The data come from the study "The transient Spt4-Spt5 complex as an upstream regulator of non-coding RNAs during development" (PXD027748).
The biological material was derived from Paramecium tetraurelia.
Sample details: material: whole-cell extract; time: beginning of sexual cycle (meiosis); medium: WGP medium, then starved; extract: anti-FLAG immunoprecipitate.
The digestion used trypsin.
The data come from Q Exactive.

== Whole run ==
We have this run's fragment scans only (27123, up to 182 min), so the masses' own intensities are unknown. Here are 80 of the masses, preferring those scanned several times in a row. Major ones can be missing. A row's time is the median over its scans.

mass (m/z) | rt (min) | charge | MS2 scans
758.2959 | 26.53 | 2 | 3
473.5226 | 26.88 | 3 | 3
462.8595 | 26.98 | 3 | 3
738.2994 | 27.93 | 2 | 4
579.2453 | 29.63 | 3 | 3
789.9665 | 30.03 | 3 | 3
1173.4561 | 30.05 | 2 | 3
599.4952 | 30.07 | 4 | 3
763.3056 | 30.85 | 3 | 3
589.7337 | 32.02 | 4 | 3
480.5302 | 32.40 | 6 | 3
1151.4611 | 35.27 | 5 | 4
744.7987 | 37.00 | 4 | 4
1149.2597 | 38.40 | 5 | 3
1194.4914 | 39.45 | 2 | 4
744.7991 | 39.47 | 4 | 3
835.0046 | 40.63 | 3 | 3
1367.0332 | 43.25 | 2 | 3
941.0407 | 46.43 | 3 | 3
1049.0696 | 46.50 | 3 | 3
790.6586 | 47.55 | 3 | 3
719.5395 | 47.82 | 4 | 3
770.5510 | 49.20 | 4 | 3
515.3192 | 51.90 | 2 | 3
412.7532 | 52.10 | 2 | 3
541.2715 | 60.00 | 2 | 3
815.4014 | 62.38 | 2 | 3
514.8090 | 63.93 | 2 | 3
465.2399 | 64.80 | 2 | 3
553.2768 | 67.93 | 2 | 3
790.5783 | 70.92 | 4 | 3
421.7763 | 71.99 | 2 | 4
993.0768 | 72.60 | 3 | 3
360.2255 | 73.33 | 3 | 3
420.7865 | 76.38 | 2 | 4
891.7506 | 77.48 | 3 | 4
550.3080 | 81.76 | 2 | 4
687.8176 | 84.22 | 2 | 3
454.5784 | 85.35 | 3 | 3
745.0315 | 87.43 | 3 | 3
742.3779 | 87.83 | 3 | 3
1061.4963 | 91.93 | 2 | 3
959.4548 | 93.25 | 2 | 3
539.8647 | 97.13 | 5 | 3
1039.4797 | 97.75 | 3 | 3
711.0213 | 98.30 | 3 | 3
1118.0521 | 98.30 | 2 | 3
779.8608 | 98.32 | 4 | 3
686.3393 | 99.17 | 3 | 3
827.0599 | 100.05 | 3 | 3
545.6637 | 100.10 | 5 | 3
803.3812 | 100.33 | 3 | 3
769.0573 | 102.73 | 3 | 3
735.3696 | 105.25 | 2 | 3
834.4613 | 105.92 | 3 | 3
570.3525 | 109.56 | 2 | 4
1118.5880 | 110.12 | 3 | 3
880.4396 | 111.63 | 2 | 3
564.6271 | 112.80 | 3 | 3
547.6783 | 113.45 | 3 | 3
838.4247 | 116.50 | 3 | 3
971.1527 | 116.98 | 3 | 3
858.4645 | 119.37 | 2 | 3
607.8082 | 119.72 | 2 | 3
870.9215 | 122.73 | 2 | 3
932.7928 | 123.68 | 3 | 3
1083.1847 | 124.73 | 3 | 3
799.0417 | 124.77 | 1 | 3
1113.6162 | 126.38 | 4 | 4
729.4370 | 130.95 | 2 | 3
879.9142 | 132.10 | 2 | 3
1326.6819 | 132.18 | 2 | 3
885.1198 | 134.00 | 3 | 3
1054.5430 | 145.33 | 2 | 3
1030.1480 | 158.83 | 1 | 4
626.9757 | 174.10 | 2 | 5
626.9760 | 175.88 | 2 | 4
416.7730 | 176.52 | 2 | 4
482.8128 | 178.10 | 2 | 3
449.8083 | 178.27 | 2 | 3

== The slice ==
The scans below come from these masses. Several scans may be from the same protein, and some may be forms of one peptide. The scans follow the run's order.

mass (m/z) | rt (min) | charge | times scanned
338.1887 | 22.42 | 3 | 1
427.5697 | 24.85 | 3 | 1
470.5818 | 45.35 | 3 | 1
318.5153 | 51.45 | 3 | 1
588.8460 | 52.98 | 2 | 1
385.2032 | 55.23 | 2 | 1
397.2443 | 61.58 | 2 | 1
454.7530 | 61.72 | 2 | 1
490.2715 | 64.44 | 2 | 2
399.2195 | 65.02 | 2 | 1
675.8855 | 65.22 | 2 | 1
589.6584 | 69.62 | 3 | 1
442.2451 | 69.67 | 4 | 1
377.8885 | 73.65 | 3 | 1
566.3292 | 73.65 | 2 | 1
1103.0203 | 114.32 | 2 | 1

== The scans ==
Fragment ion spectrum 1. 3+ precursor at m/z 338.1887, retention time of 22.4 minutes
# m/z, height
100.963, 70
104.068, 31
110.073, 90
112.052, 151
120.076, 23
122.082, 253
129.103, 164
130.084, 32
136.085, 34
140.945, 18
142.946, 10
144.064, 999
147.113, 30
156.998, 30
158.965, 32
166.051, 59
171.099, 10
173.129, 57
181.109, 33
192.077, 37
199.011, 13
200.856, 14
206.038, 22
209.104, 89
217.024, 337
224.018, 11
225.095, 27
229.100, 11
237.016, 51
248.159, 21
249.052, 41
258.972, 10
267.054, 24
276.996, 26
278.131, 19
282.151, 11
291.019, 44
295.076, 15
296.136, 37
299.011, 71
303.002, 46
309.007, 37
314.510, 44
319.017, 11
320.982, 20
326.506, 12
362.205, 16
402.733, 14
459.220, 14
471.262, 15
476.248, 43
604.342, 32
Fragment annotation:
110.073 → immonium H
129.103 → y_1-H2O
130.084 → y_1-NH3
147.113 → y_1
181.109 → a_2
209.104 → b_2
248.159 → y_2
296.136 → b_3
314.510 → y_8+++
362.205 → y_3
402.733 → y_7++
459.220 → y_4-NH3
471.262 → y_8++
476.248 → y_4
604.342 → y_5
Possible sequences:
  AHSLKNNTK	probable
From: 60S ribosomal protein L35a (GSPATT00038107001, A0CFU8)

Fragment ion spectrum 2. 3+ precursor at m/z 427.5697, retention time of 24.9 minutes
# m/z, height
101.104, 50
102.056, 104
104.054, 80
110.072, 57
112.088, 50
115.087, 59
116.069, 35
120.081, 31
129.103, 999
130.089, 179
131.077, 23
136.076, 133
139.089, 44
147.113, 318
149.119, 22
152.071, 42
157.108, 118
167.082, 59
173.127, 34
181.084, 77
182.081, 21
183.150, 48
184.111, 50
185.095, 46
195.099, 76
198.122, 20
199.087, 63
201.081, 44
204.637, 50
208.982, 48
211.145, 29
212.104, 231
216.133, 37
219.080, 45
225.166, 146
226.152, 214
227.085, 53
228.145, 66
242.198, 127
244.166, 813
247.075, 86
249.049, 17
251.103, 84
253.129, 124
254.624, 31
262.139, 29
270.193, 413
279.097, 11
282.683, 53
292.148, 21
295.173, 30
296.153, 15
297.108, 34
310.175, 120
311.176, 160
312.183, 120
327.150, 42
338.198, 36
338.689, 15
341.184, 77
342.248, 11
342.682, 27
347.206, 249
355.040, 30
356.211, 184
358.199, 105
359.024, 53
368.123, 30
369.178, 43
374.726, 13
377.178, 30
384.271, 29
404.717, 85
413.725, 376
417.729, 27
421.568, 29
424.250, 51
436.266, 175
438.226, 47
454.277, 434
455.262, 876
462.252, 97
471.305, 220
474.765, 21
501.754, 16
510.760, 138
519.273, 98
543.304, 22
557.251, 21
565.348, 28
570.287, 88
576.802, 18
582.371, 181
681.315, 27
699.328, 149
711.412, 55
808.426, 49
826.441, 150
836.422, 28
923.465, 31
Fragment annotation:
102.056 → immonium E
112.088 → immonium R-NH3
129.103 → y_1-H2O
147.113 → y_1
183.150 → internal LP-CO
198.122 → internal SK-H2O
211.145 → internal LP
212.104 → internal PN
216.133 → internal SK
242.198 → a_2
244.166 → y_2
270.193 → b_2
282.683 → b_5-H2O++
341.184 → y_3-NH3
347.206 → b_6-H2O++
356.211 → b_6++
404.717 → b_7-H2O++
413.725 → b_7++
421.568 → precursor-H2O+++
436.266 → b_4-H2O
454.277 → b_4
455.262 → y_4
462.252 → b_8++
510.760 → b_9-NH3++
519.273 → b_9++
565.348 → b_5-NH3
570.287 → y_5
582.371 → b_5
681.315 → y_6-H2O
699.328 → y_6
711.412 → b_6
808.426 → b_7-H2O
826.441 → b_7
Possible sequences:
  RLPSKEDPNPK	confident
From: 60S ribosomal protein L18a (GSPATT00006197001, A0C0M7)

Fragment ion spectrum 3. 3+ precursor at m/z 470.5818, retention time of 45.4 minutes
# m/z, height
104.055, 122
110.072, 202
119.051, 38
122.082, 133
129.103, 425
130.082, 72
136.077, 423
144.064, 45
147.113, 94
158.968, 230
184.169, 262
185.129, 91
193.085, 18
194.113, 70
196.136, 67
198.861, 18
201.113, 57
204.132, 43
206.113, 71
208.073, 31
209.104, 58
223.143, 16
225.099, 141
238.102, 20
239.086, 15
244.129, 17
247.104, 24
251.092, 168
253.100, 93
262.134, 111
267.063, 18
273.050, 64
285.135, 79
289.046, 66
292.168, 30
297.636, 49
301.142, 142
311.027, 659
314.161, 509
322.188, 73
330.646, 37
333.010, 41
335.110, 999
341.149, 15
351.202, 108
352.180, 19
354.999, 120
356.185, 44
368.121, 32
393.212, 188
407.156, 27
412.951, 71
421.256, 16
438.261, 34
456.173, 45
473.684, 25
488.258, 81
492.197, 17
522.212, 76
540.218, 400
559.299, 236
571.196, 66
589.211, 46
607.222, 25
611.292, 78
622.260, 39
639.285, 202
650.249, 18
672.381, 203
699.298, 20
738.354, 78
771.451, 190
Fragment annotation:
110.072 → immonium H
129.103 → y_1-H2O
147.113 → y_1
204.132 → y_2
225.099 → b_2
322.188 → internal IAH
351.202 → y_3
421.256 → internal VIAH
488.258 → y_4
522.212 → b_6-H2O
540.218 → b_6
559.299 → y_5
611.292 → a_7
622.260 → b_7-NH3
639.285 → b_7
672.381 → y_6
738.354 → b_8
771.451 → y_7
Possible sequences:
  SHGSNGVVIAHFGK	confident
From: a variant or close relative of 60S ribosomal protein L35a (GSPATT00038107001, A0CFU8)

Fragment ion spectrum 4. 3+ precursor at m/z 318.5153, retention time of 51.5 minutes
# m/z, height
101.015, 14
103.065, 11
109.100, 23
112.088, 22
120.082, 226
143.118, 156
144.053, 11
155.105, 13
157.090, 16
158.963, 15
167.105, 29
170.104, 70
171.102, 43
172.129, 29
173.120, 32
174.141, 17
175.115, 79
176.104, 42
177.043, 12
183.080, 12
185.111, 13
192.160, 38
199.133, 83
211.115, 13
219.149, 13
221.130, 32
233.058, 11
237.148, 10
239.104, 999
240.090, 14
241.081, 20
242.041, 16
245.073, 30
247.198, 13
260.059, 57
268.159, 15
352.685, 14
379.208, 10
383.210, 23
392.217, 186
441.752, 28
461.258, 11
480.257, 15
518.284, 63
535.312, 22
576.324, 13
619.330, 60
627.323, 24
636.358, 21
Fragment annotation:
112.088 → immonium R-NH3
120.082 → immonium F
143.118 → a_2
268.159 → y_4++
383.210 → y_6-H2O++
392.217 → y_6++
441.752 → y_7++
461.258 → y_3-NH3
518.284 → y_4-NH3
535.312 → y_4
619.330 → y_5-NH3
636.358 → y_5
Possible sequences:
  AVFTGFRR	probable
From: 60S ribosomal protein L35a (GSPATT00038107001, A0CFU8)

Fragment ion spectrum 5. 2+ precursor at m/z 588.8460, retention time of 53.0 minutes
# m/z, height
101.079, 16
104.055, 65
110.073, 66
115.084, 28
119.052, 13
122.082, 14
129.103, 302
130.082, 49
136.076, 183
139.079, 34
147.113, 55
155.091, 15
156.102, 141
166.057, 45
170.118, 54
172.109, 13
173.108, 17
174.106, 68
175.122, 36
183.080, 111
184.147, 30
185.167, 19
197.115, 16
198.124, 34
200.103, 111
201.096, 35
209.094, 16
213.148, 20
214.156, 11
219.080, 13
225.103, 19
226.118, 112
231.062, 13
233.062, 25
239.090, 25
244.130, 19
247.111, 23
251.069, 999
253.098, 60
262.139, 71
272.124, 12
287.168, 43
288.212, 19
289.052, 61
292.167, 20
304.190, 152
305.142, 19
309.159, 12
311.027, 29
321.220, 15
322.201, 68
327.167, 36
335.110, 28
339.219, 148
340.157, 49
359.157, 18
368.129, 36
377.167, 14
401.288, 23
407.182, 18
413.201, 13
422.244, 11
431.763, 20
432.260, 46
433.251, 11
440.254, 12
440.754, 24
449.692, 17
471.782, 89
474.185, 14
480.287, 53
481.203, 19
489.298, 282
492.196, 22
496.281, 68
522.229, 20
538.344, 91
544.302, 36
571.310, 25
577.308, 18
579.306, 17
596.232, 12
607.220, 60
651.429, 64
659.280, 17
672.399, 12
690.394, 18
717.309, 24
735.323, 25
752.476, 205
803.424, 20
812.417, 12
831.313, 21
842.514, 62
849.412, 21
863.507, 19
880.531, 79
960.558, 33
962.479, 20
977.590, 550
Fragment annotation:
110.073 → immonium H
172.109 → a_2
175.122 → y_1
200.103 → b_2
327.167 → internal PQT
401.288 → y_3
431.763 → y_7-H2O++
432.260 → y_7-NH3++
440.254 → internal PQTI
480.287 → y_8-H2O++
489.298 → y_8++
538.344 → y_4
577.308 → internal PQTIH
651.429 → y_5
690.394 → internal PQTIHI
752.476 → y_6
863.507 → y_7-NH3
880.531 → y_7
960.558 → y_8-NH3
977.590 → y_8
Possible sequences:
  AQPQTIHILR	confident
From: 60S ribosomal protein L18a (GSPATT00006197001, A0C0M7)

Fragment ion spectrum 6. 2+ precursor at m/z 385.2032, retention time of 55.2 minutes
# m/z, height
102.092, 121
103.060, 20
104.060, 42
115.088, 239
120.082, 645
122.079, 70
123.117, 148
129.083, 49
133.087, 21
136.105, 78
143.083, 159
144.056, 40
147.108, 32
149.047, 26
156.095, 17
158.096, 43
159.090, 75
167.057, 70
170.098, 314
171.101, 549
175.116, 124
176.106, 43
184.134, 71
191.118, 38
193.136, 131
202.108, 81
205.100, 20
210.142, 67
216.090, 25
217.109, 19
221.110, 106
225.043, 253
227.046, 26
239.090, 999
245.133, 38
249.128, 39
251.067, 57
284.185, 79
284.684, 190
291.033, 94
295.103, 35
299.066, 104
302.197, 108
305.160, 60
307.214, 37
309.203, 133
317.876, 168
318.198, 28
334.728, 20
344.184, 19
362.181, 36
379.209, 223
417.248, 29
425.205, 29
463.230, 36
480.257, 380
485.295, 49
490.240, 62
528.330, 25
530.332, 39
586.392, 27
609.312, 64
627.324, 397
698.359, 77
Fragment annotation:
115.088 → a_2
120.082 → immonium F
143.083 → b_2
175.116 → y_1
305.160 → y_2-NH3
362.181 → y_3-NH3
379.209 → y_3
463.230 → y_4-NH3
480.257 → y_4
609.312 → y_5-H2O
627.324 → y_5
698.359 → y_6
Possible sequences:
  AAFTGFR	confident
From: a variant or close relative of 60S ribosomal protein L35a (GSPATT00038107001, A0CFU8)

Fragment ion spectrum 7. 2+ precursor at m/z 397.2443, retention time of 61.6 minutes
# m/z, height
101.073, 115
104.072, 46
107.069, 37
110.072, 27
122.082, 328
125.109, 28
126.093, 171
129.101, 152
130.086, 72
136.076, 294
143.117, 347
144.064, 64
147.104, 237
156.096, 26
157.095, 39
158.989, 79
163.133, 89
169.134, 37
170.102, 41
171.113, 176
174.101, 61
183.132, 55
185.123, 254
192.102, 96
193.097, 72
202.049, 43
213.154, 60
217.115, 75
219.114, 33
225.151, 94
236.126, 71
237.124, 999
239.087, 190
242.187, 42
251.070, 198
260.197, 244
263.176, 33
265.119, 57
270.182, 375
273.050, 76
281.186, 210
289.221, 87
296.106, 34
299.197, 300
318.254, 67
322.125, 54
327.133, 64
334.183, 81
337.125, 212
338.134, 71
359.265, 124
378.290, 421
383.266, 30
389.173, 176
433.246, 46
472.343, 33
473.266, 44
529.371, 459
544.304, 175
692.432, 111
Fragment annotation:
129.101 → y_1-H2O
130.086 → y_1-NH3
136.076 → immonium Y
237.124 → a_2
242.187 → y_2-H2O
260.197 → y_2
265.119 → b_2
270.182 → internal GIV
359.265 → y_3
383.266 → internal GIVL
433.246 → internal YGIV
472.343 → y_4
529.371 → y_5
692.432 → y_6
Possible sequences:
  TYGIVLK	probable
From: 60S ribosomal protein L18a (GSPATT00006197001, A0C0M7)

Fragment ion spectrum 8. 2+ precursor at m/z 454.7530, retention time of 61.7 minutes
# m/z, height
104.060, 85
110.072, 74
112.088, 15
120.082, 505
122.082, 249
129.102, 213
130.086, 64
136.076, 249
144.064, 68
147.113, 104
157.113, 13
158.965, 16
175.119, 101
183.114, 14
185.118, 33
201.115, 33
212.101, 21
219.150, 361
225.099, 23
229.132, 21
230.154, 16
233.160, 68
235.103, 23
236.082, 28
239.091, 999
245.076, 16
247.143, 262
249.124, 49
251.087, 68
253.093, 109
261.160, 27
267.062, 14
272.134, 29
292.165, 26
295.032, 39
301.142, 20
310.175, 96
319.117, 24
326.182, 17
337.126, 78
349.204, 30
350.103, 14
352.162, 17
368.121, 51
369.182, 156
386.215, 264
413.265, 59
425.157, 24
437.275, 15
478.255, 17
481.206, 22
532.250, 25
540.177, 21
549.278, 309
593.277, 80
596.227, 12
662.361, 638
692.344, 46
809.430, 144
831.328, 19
Fragment annotation:
112.088 → immonium R-NH3
120.082 → immonium F
136.076 → immonium Y
175.119 → y_1
212.101 → internal PN
219.150 → a_2
229.132 → b_2-H2O
247.143 → b_2
261.160 → internal FL
272.134 → y_2-NH3
386.215 → y_3
532.250 → y_4-NH3
549.278 → y_4
662.361 → y_5
809.430 → y_6
Possible sequences:
  VFLYPNR	probable
From: 60S ribosomal protein L35a (GSPATT00038107001, A0CFU8)

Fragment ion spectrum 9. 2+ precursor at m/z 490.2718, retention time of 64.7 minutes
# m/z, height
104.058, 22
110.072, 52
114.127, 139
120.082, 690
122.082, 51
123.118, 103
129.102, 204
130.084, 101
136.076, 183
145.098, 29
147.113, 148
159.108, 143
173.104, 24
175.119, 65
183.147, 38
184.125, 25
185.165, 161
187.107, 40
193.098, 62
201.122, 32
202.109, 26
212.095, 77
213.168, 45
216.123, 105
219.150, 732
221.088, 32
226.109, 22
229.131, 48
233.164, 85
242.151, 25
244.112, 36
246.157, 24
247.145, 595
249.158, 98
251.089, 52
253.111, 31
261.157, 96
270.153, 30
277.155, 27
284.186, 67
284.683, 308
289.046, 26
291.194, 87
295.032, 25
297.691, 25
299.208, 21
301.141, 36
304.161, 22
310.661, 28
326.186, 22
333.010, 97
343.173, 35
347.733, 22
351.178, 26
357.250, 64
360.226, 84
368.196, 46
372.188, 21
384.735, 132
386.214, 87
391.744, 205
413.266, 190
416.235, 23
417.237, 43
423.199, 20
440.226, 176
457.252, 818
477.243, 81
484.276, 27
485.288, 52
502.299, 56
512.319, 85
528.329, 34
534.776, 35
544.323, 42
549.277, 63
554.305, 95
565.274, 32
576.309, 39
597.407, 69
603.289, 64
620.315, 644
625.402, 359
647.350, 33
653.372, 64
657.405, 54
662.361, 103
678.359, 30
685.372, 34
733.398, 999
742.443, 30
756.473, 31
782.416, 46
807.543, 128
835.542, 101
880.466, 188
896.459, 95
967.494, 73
Compared with scan 8, this peptide measures about 71.04 Da heavier. Recurring here: scan 8's b_2. Shifted by that mass: scan 8's y_1 to 246.157 (y_2 here), y_3 to 457.252 (y_4 here), y_4 to 620.315 (y_5 here), y_5 to 733.398 (y_6 here), y_6 to 880.466 (y_7 here).
Fragment annotation:
120.082 → immonium F
136.076 → immonium Y
219.150 → a_2
229.131 → y_4++
233.164 → internal FL-CO
246.157 → y_2
247.145 → b_2
249.158 → internal LY-CO
261.157 → internal FL
277.155 → internal LY
310.661 → y_5++
343.173 → y_3-NH3
360.226 → b_3
440.226 → y_4-NH3
457.252 → y_4
603.289 → y_5-NH3
620.315 → y_5
733.398 → y_6
880.466 → y_7
Possible sequences:
  VFLYPNRA	likely
From: 60S ribosomal protein L35a (GSPATT00038107001, A0CFU8), if the peptide is right

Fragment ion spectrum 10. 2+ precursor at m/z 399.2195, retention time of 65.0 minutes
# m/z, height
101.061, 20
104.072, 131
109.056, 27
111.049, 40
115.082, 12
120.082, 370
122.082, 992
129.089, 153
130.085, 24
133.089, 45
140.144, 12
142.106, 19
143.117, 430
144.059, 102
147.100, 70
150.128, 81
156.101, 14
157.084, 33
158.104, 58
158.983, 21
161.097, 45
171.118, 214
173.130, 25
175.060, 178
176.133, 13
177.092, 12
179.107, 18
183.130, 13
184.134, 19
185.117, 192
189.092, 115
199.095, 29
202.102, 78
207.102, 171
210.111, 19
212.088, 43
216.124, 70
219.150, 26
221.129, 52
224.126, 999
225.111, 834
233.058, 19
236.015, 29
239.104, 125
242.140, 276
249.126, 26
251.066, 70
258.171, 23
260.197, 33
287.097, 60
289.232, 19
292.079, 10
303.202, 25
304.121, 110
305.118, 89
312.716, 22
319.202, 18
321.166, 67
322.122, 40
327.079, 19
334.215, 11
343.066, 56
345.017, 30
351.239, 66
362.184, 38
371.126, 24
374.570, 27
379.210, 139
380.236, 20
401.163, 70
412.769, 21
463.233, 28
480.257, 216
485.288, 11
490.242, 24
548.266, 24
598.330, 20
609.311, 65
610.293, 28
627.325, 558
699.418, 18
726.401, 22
Fragment annotation:
120.082 → immonium F
143.117 → a_2
362.184 → y_3-NH3
379.210 → y_3
463.233 → y_4-NH3
480.257 → y_4
609.311 → y_5-H2O
610.293 → y_5-NH3
627.325 → y_5
726.401 → y_6
Possible sequences:
  AVFTGFR	likely
From: 60S ribosomal protein L35a (GSPATT00038107001, A0CFU8), if the peptide is right

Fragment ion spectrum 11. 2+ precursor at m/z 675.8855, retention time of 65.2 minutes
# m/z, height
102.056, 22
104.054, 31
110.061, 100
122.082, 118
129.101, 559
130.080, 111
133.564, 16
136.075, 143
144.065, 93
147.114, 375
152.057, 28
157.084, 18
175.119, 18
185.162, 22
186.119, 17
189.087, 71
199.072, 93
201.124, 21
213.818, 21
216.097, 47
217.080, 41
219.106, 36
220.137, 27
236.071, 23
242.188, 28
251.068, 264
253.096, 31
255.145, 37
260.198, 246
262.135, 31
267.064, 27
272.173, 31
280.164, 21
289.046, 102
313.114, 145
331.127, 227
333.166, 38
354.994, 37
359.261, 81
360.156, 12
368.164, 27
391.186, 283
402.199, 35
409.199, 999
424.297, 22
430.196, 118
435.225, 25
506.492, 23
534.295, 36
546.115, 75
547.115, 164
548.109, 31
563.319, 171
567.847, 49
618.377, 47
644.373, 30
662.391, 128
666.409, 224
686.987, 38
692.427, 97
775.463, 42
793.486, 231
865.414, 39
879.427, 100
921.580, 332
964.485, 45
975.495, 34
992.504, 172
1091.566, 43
Compared with scan 7, this peptide measures about 557.28 Da heavier. Recurring here: that scan's y_2, y_3 and y_6.
Fragment annotation:
129.101 → y_1-H2O
136.075 → immonium Y
147.114 → y_1
189.087 → a_2
199.072 → b_2-H2O
217.080 → b_2
242.188 → y_2-H2O
260.198 → y_2
313.114 → b_3-H2O
331.127 → b_3
359.261 → y_3
402.199 → a_4
430.196 → b_4
435.225 → internal TYGI
567.847 → y_10++
618.377 → y_11++
692.427 → y_6
775.463 → y_7-H2O
793.486 → y_7
879.427 → b_8
921.580 → y_8
975.495 → b_9-NH3
992.504 → b_9
1091.566 → b_10
Possible sequences:
  DTNVKTYGIVLK	confident
From: 60S ribosomal protein L18a (GSPATT00006197001, A0C0M7)

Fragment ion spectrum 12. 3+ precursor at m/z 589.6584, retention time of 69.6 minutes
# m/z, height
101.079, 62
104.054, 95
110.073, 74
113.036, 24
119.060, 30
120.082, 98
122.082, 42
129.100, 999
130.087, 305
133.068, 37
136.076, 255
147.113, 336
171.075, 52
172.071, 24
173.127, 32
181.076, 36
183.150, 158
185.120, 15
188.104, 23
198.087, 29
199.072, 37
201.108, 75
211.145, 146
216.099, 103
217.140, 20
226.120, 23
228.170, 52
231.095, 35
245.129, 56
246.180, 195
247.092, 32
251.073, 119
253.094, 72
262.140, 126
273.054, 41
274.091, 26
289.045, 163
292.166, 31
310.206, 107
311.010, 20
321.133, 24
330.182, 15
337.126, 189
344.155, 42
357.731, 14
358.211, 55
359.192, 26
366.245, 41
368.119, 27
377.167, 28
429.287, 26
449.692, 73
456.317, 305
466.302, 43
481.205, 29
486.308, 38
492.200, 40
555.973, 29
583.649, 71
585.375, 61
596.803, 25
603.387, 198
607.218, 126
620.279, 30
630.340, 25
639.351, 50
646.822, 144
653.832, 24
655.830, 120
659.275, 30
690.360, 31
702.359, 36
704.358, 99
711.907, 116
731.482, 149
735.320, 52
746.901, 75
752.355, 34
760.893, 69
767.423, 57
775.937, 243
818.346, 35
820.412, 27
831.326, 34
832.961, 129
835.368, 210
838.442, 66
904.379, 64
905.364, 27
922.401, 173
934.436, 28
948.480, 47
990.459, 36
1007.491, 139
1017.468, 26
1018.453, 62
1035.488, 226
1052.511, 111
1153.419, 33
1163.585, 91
Fragment annotation:
120.082 → immonium F
130.087 → y_1-NH3
136.076 → immonium Y
147.113 → y_1
183.150 → internal PI-CO
188.104 → a_2
198.087 → b_2-H2O
199.072 → b_2-NH3
211.145 → internal PI
216.099 → b_2
228.170 → y_2-H2O
245.129 → internal FP
246.180 → y_2
344.155 → b_3
357.731 → y_6-NH3++
358.211 → internal FPI
366.245 → y_6++
456.317 → y_4
466.302 → y_8++
486.308 → internal IKFP
583.649 → precursor-NH3+++
603.387 → y_5
646.822 → b_11-H2O++
655.830 → b_11++
704.358 → b_12++
711.907 → y_12++
731.482 → y_6
760.893 → b_13++
767.423 → y_13-NH3++
775.937 → y_13++
818.346 → b_7-NH3
832.961 → y_14++
835.368 → b_7
904.379 → b_8-H2O
905.364 → b_8-NH3
922.401 → b_8
1007.491 → a_9
1017.468 → b_9-H2O
1018.453 → b_9-NH3
1035.488 → b_9
1163.585 → b_10
Possible sequences:
  TNQYRGDSIKFPIVK via the M+1 peak	confident
From: 60S ribosomal protein L18a (GSPATT00006197001, A0C0M7)

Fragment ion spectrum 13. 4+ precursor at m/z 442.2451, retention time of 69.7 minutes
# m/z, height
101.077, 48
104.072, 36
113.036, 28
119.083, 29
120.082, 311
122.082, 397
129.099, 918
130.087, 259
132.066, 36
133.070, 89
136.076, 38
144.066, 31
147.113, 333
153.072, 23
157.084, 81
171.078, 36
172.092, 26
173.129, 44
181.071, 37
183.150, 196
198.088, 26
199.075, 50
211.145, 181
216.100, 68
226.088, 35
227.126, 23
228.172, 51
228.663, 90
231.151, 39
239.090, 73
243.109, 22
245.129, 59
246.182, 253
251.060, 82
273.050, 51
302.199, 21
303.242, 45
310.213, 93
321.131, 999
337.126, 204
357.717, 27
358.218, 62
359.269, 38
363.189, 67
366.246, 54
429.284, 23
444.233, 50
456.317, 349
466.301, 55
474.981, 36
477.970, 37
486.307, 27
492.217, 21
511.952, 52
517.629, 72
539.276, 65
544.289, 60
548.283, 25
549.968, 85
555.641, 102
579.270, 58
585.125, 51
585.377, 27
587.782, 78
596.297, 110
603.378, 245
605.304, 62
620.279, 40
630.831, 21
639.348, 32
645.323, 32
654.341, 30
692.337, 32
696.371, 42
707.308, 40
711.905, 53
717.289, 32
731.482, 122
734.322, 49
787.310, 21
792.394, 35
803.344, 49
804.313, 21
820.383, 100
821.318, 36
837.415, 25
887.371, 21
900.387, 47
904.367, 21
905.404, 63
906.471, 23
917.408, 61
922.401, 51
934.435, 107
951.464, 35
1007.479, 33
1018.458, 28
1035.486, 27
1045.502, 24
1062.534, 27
Fragment annotation:
120.082 → immonium F
130.087 → y_1-NH3
136.076 → immonium Y
147.113 → y_1
198.088 → b_2-H2O
199.075 → b_2-NH3
216.100 → b_2
228.172 → y_2-H2O
228.663 → y_4++
246.182 → y_2
302.199 → y_5++
310.213 → internal PIV
359.269 → y_3
366.246 → y_6++
456.317 → y_4
466.301 → y_8++
486.307 → internal IKFP
492.217 → internal YRGD
517.629 → y_13+++
555.641 → y_14+++
603.378 → y_5
711.905 → y_12++
731.482 → y_6
922.401 → b_8
1018.458 → b_9-NH3
1035.486 → b_9
Possible sequences:
  TNQYRGDSIKFPIVK	confident
From: 60S ribosomal protein L18a (GSPATT00006197001, A0C0M7)

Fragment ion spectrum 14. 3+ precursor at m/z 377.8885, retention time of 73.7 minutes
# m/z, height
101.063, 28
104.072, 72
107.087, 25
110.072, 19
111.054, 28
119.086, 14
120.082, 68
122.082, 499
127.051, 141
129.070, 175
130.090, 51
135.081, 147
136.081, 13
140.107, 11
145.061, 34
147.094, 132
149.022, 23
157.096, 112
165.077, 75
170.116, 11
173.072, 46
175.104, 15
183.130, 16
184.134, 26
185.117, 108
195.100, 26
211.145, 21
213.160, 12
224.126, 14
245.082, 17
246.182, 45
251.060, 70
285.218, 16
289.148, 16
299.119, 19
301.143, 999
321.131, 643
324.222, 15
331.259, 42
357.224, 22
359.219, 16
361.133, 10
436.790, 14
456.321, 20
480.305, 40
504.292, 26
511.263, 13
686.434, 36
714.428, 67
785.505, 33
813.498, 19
Fragment annotation:
120.082 → immonium F
145.061 → a_2
246.182 → y_2
436.790 → y_7++
456.321 → y_4
480.305 → y_8++
511.263 → b_5-H2O
Possible sequences:
  GDSIRFPIVK	probable
From: a variant or close relative of 60S ribosomal protein L18a (GSPATT00006197001, A0C0M7)

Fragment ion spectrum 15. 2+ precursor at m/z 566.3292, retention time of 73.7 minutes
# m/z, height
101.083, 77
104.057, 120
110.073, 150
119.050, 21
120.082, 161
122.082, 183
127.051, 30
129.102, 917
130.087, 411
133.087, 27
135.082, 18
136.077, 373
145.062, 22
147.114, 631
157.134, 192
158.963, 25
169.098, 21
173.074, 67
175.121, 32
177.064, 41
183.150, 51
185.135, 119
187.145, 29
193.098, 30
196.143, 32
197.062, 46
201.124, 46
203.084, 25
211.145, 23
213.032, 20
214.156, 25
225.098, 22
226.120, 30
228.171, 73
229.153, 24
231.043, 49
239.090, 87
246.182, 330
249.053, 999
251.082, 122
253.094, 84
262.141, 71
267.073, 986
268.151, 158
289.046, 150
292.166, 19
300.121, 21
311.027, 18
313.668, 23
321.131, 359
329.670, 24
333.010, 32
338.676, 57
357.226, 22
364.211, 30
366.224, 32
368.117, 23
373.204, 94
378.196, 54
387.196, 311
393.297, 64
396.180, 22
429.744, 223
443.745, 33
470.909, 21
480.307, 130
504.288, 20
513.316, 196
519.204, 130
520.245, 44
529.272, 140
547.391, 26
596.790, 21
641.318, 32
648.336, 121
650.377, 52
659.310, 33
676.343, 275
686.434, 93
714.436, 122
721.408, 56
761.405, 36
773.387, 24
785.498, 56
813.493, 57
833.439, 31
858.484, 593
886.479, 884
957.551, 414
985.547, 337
Fragment annotation:
120.082 → immonium F
129.102 → y_1-H2O
130.087 → y_1-NH3
145.062 → a_2
147.114 → y_1
228.171 → y_2-H2O
229.153 → y_2-NH3
246.182 → y_2
329.670 → b_6-H2O++
338.676 → b_6++
357.226 → internal SIR
378.196 → b_7-H2O++
387.196 → b_7++
443.745 → b_8++
480.307 → y_8++
529.272 → b_5
659.310 → b_6-NH3
676.343 → b_6
773.387 → b_7
858.484 → a_8
886.479 → b_8
957.551 → a_9
985.547 → b_9
Possible sequences:
  GDSIRFPIVK	probable
From: a variant or close relative of 60S ribosomal protein L18a (GSPATT00006197001, A0C0M7)

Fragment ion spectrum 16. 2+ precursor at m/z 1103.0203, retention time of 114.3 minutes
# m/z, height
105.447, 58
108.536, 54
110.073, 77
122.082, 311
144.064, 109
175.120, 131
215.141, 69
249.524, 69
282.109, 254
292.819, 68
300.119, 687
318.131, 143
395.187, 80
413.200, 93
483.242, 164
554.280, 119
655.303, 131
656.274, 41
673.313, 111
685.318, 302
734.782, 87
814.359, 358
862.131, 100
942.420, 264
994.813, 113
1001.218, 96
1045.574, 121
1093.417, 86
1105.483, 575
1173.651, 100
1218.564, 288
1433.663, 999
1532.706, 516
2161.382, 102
Fragment annotation:
110.073 → immonium H
175.120 → y_1
215.141 → internal TL
300.119 → b_3-H2O
318.131 → b_3
413.200 → b_4-H2O
483.242 → y_4
554.280 → y_5
655.303 → b_7-H2O
673.313 → b_7
685.318 → y_6
814.359 → y_7
942.420 → y_8
1105.483 → y_9
1218.564 → y_10
1433.663 → y_12
1532.706 → y_13
Possible sequences:
  DTTLNGAVSQLYQEMAGNHR	confident
From: 60S ribosomal protein L18a (GSPATT00006197001, A0C0M7)

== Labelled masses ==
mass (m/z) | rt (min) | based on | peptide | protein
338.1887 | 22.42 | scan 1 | AHSLKNNTK | 60S ribosomal protein L35a (A0CFU8)
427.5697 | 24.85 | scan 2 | RLPSKEDPNPK | 60S ribosomal protein L18a (A0C0M7)
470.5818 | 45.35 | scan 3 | SHGSNGVVIAHFGK | a variant or close relative of 60S ribosomal protein L35a (A0CFU8)
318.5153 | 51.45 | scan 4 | AVFTGFRR | 60S ribosomal protein L35a (A0CFU8)
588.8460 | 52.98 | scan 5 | AQPQTIHILR | 60S ribosomal protein L18a (A0C0M7)
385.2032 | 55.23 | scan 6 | AAFTGFR | a variant or close relative of 60S ribosomal protein L35a (A0CFU8)
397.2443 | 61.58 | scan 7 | TYGIVLK | 60S ribosomal protein L18a (A0C0M7)
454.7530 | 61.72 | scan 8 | VFLYPNR | 60S ribosomal protein L35a (A0CFU8)
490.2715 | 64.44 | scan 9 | VFLYPNRA (uncertain) | 60S ribosomal protein L35a (A0CFU8), if the peptide is right
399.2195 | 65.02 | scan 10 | AVFTGFR (uncertain) | 60S ribosomal protein L35a (A0CFU8), if the peptide is right
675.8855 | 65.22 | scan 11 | DTNVKTYGIVLK | 60S ribosomal protein L18a (A0C0M7)
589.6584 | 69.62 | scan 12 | TNQYRGDSIKFPIVK via the M+1 peak | 60S ribosomal protein L18a (A0C0M7)
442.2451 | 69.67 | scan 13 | TNQYRGDSIKFPIVK | 60S ribosomal protein L18a (A0C0M7)
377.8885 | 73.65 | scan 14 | GDSIRFPIVK | a variant or close relative of 60S ribosomal protein L18a (A0C0M7)
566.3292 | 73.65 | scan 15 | GDSIRFPIVK | a variant or close relative of 60S ribosomal protein L18a (A0C0M7)
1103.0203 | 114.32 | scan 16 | DTTLNGAVSQLYQEMAGNHR | 60S ribosomal protein L18a (A0C0M7)

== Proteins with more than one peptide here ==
- Scans 1, 3, 4, 6 and 8: 5 peptides of 60S ribosomal protein L35a (GSPATT00038107001, A0CFU8) or of its close relatives. Scans 9 and 10 may belong here too.
- Scans 2, 5, 7, 11, 12, 13, 14, 15 and 16: 7 peptides of 60S ribosomal protein L18a (GSPATT00006197001, A0C0M7) or of its close relatives.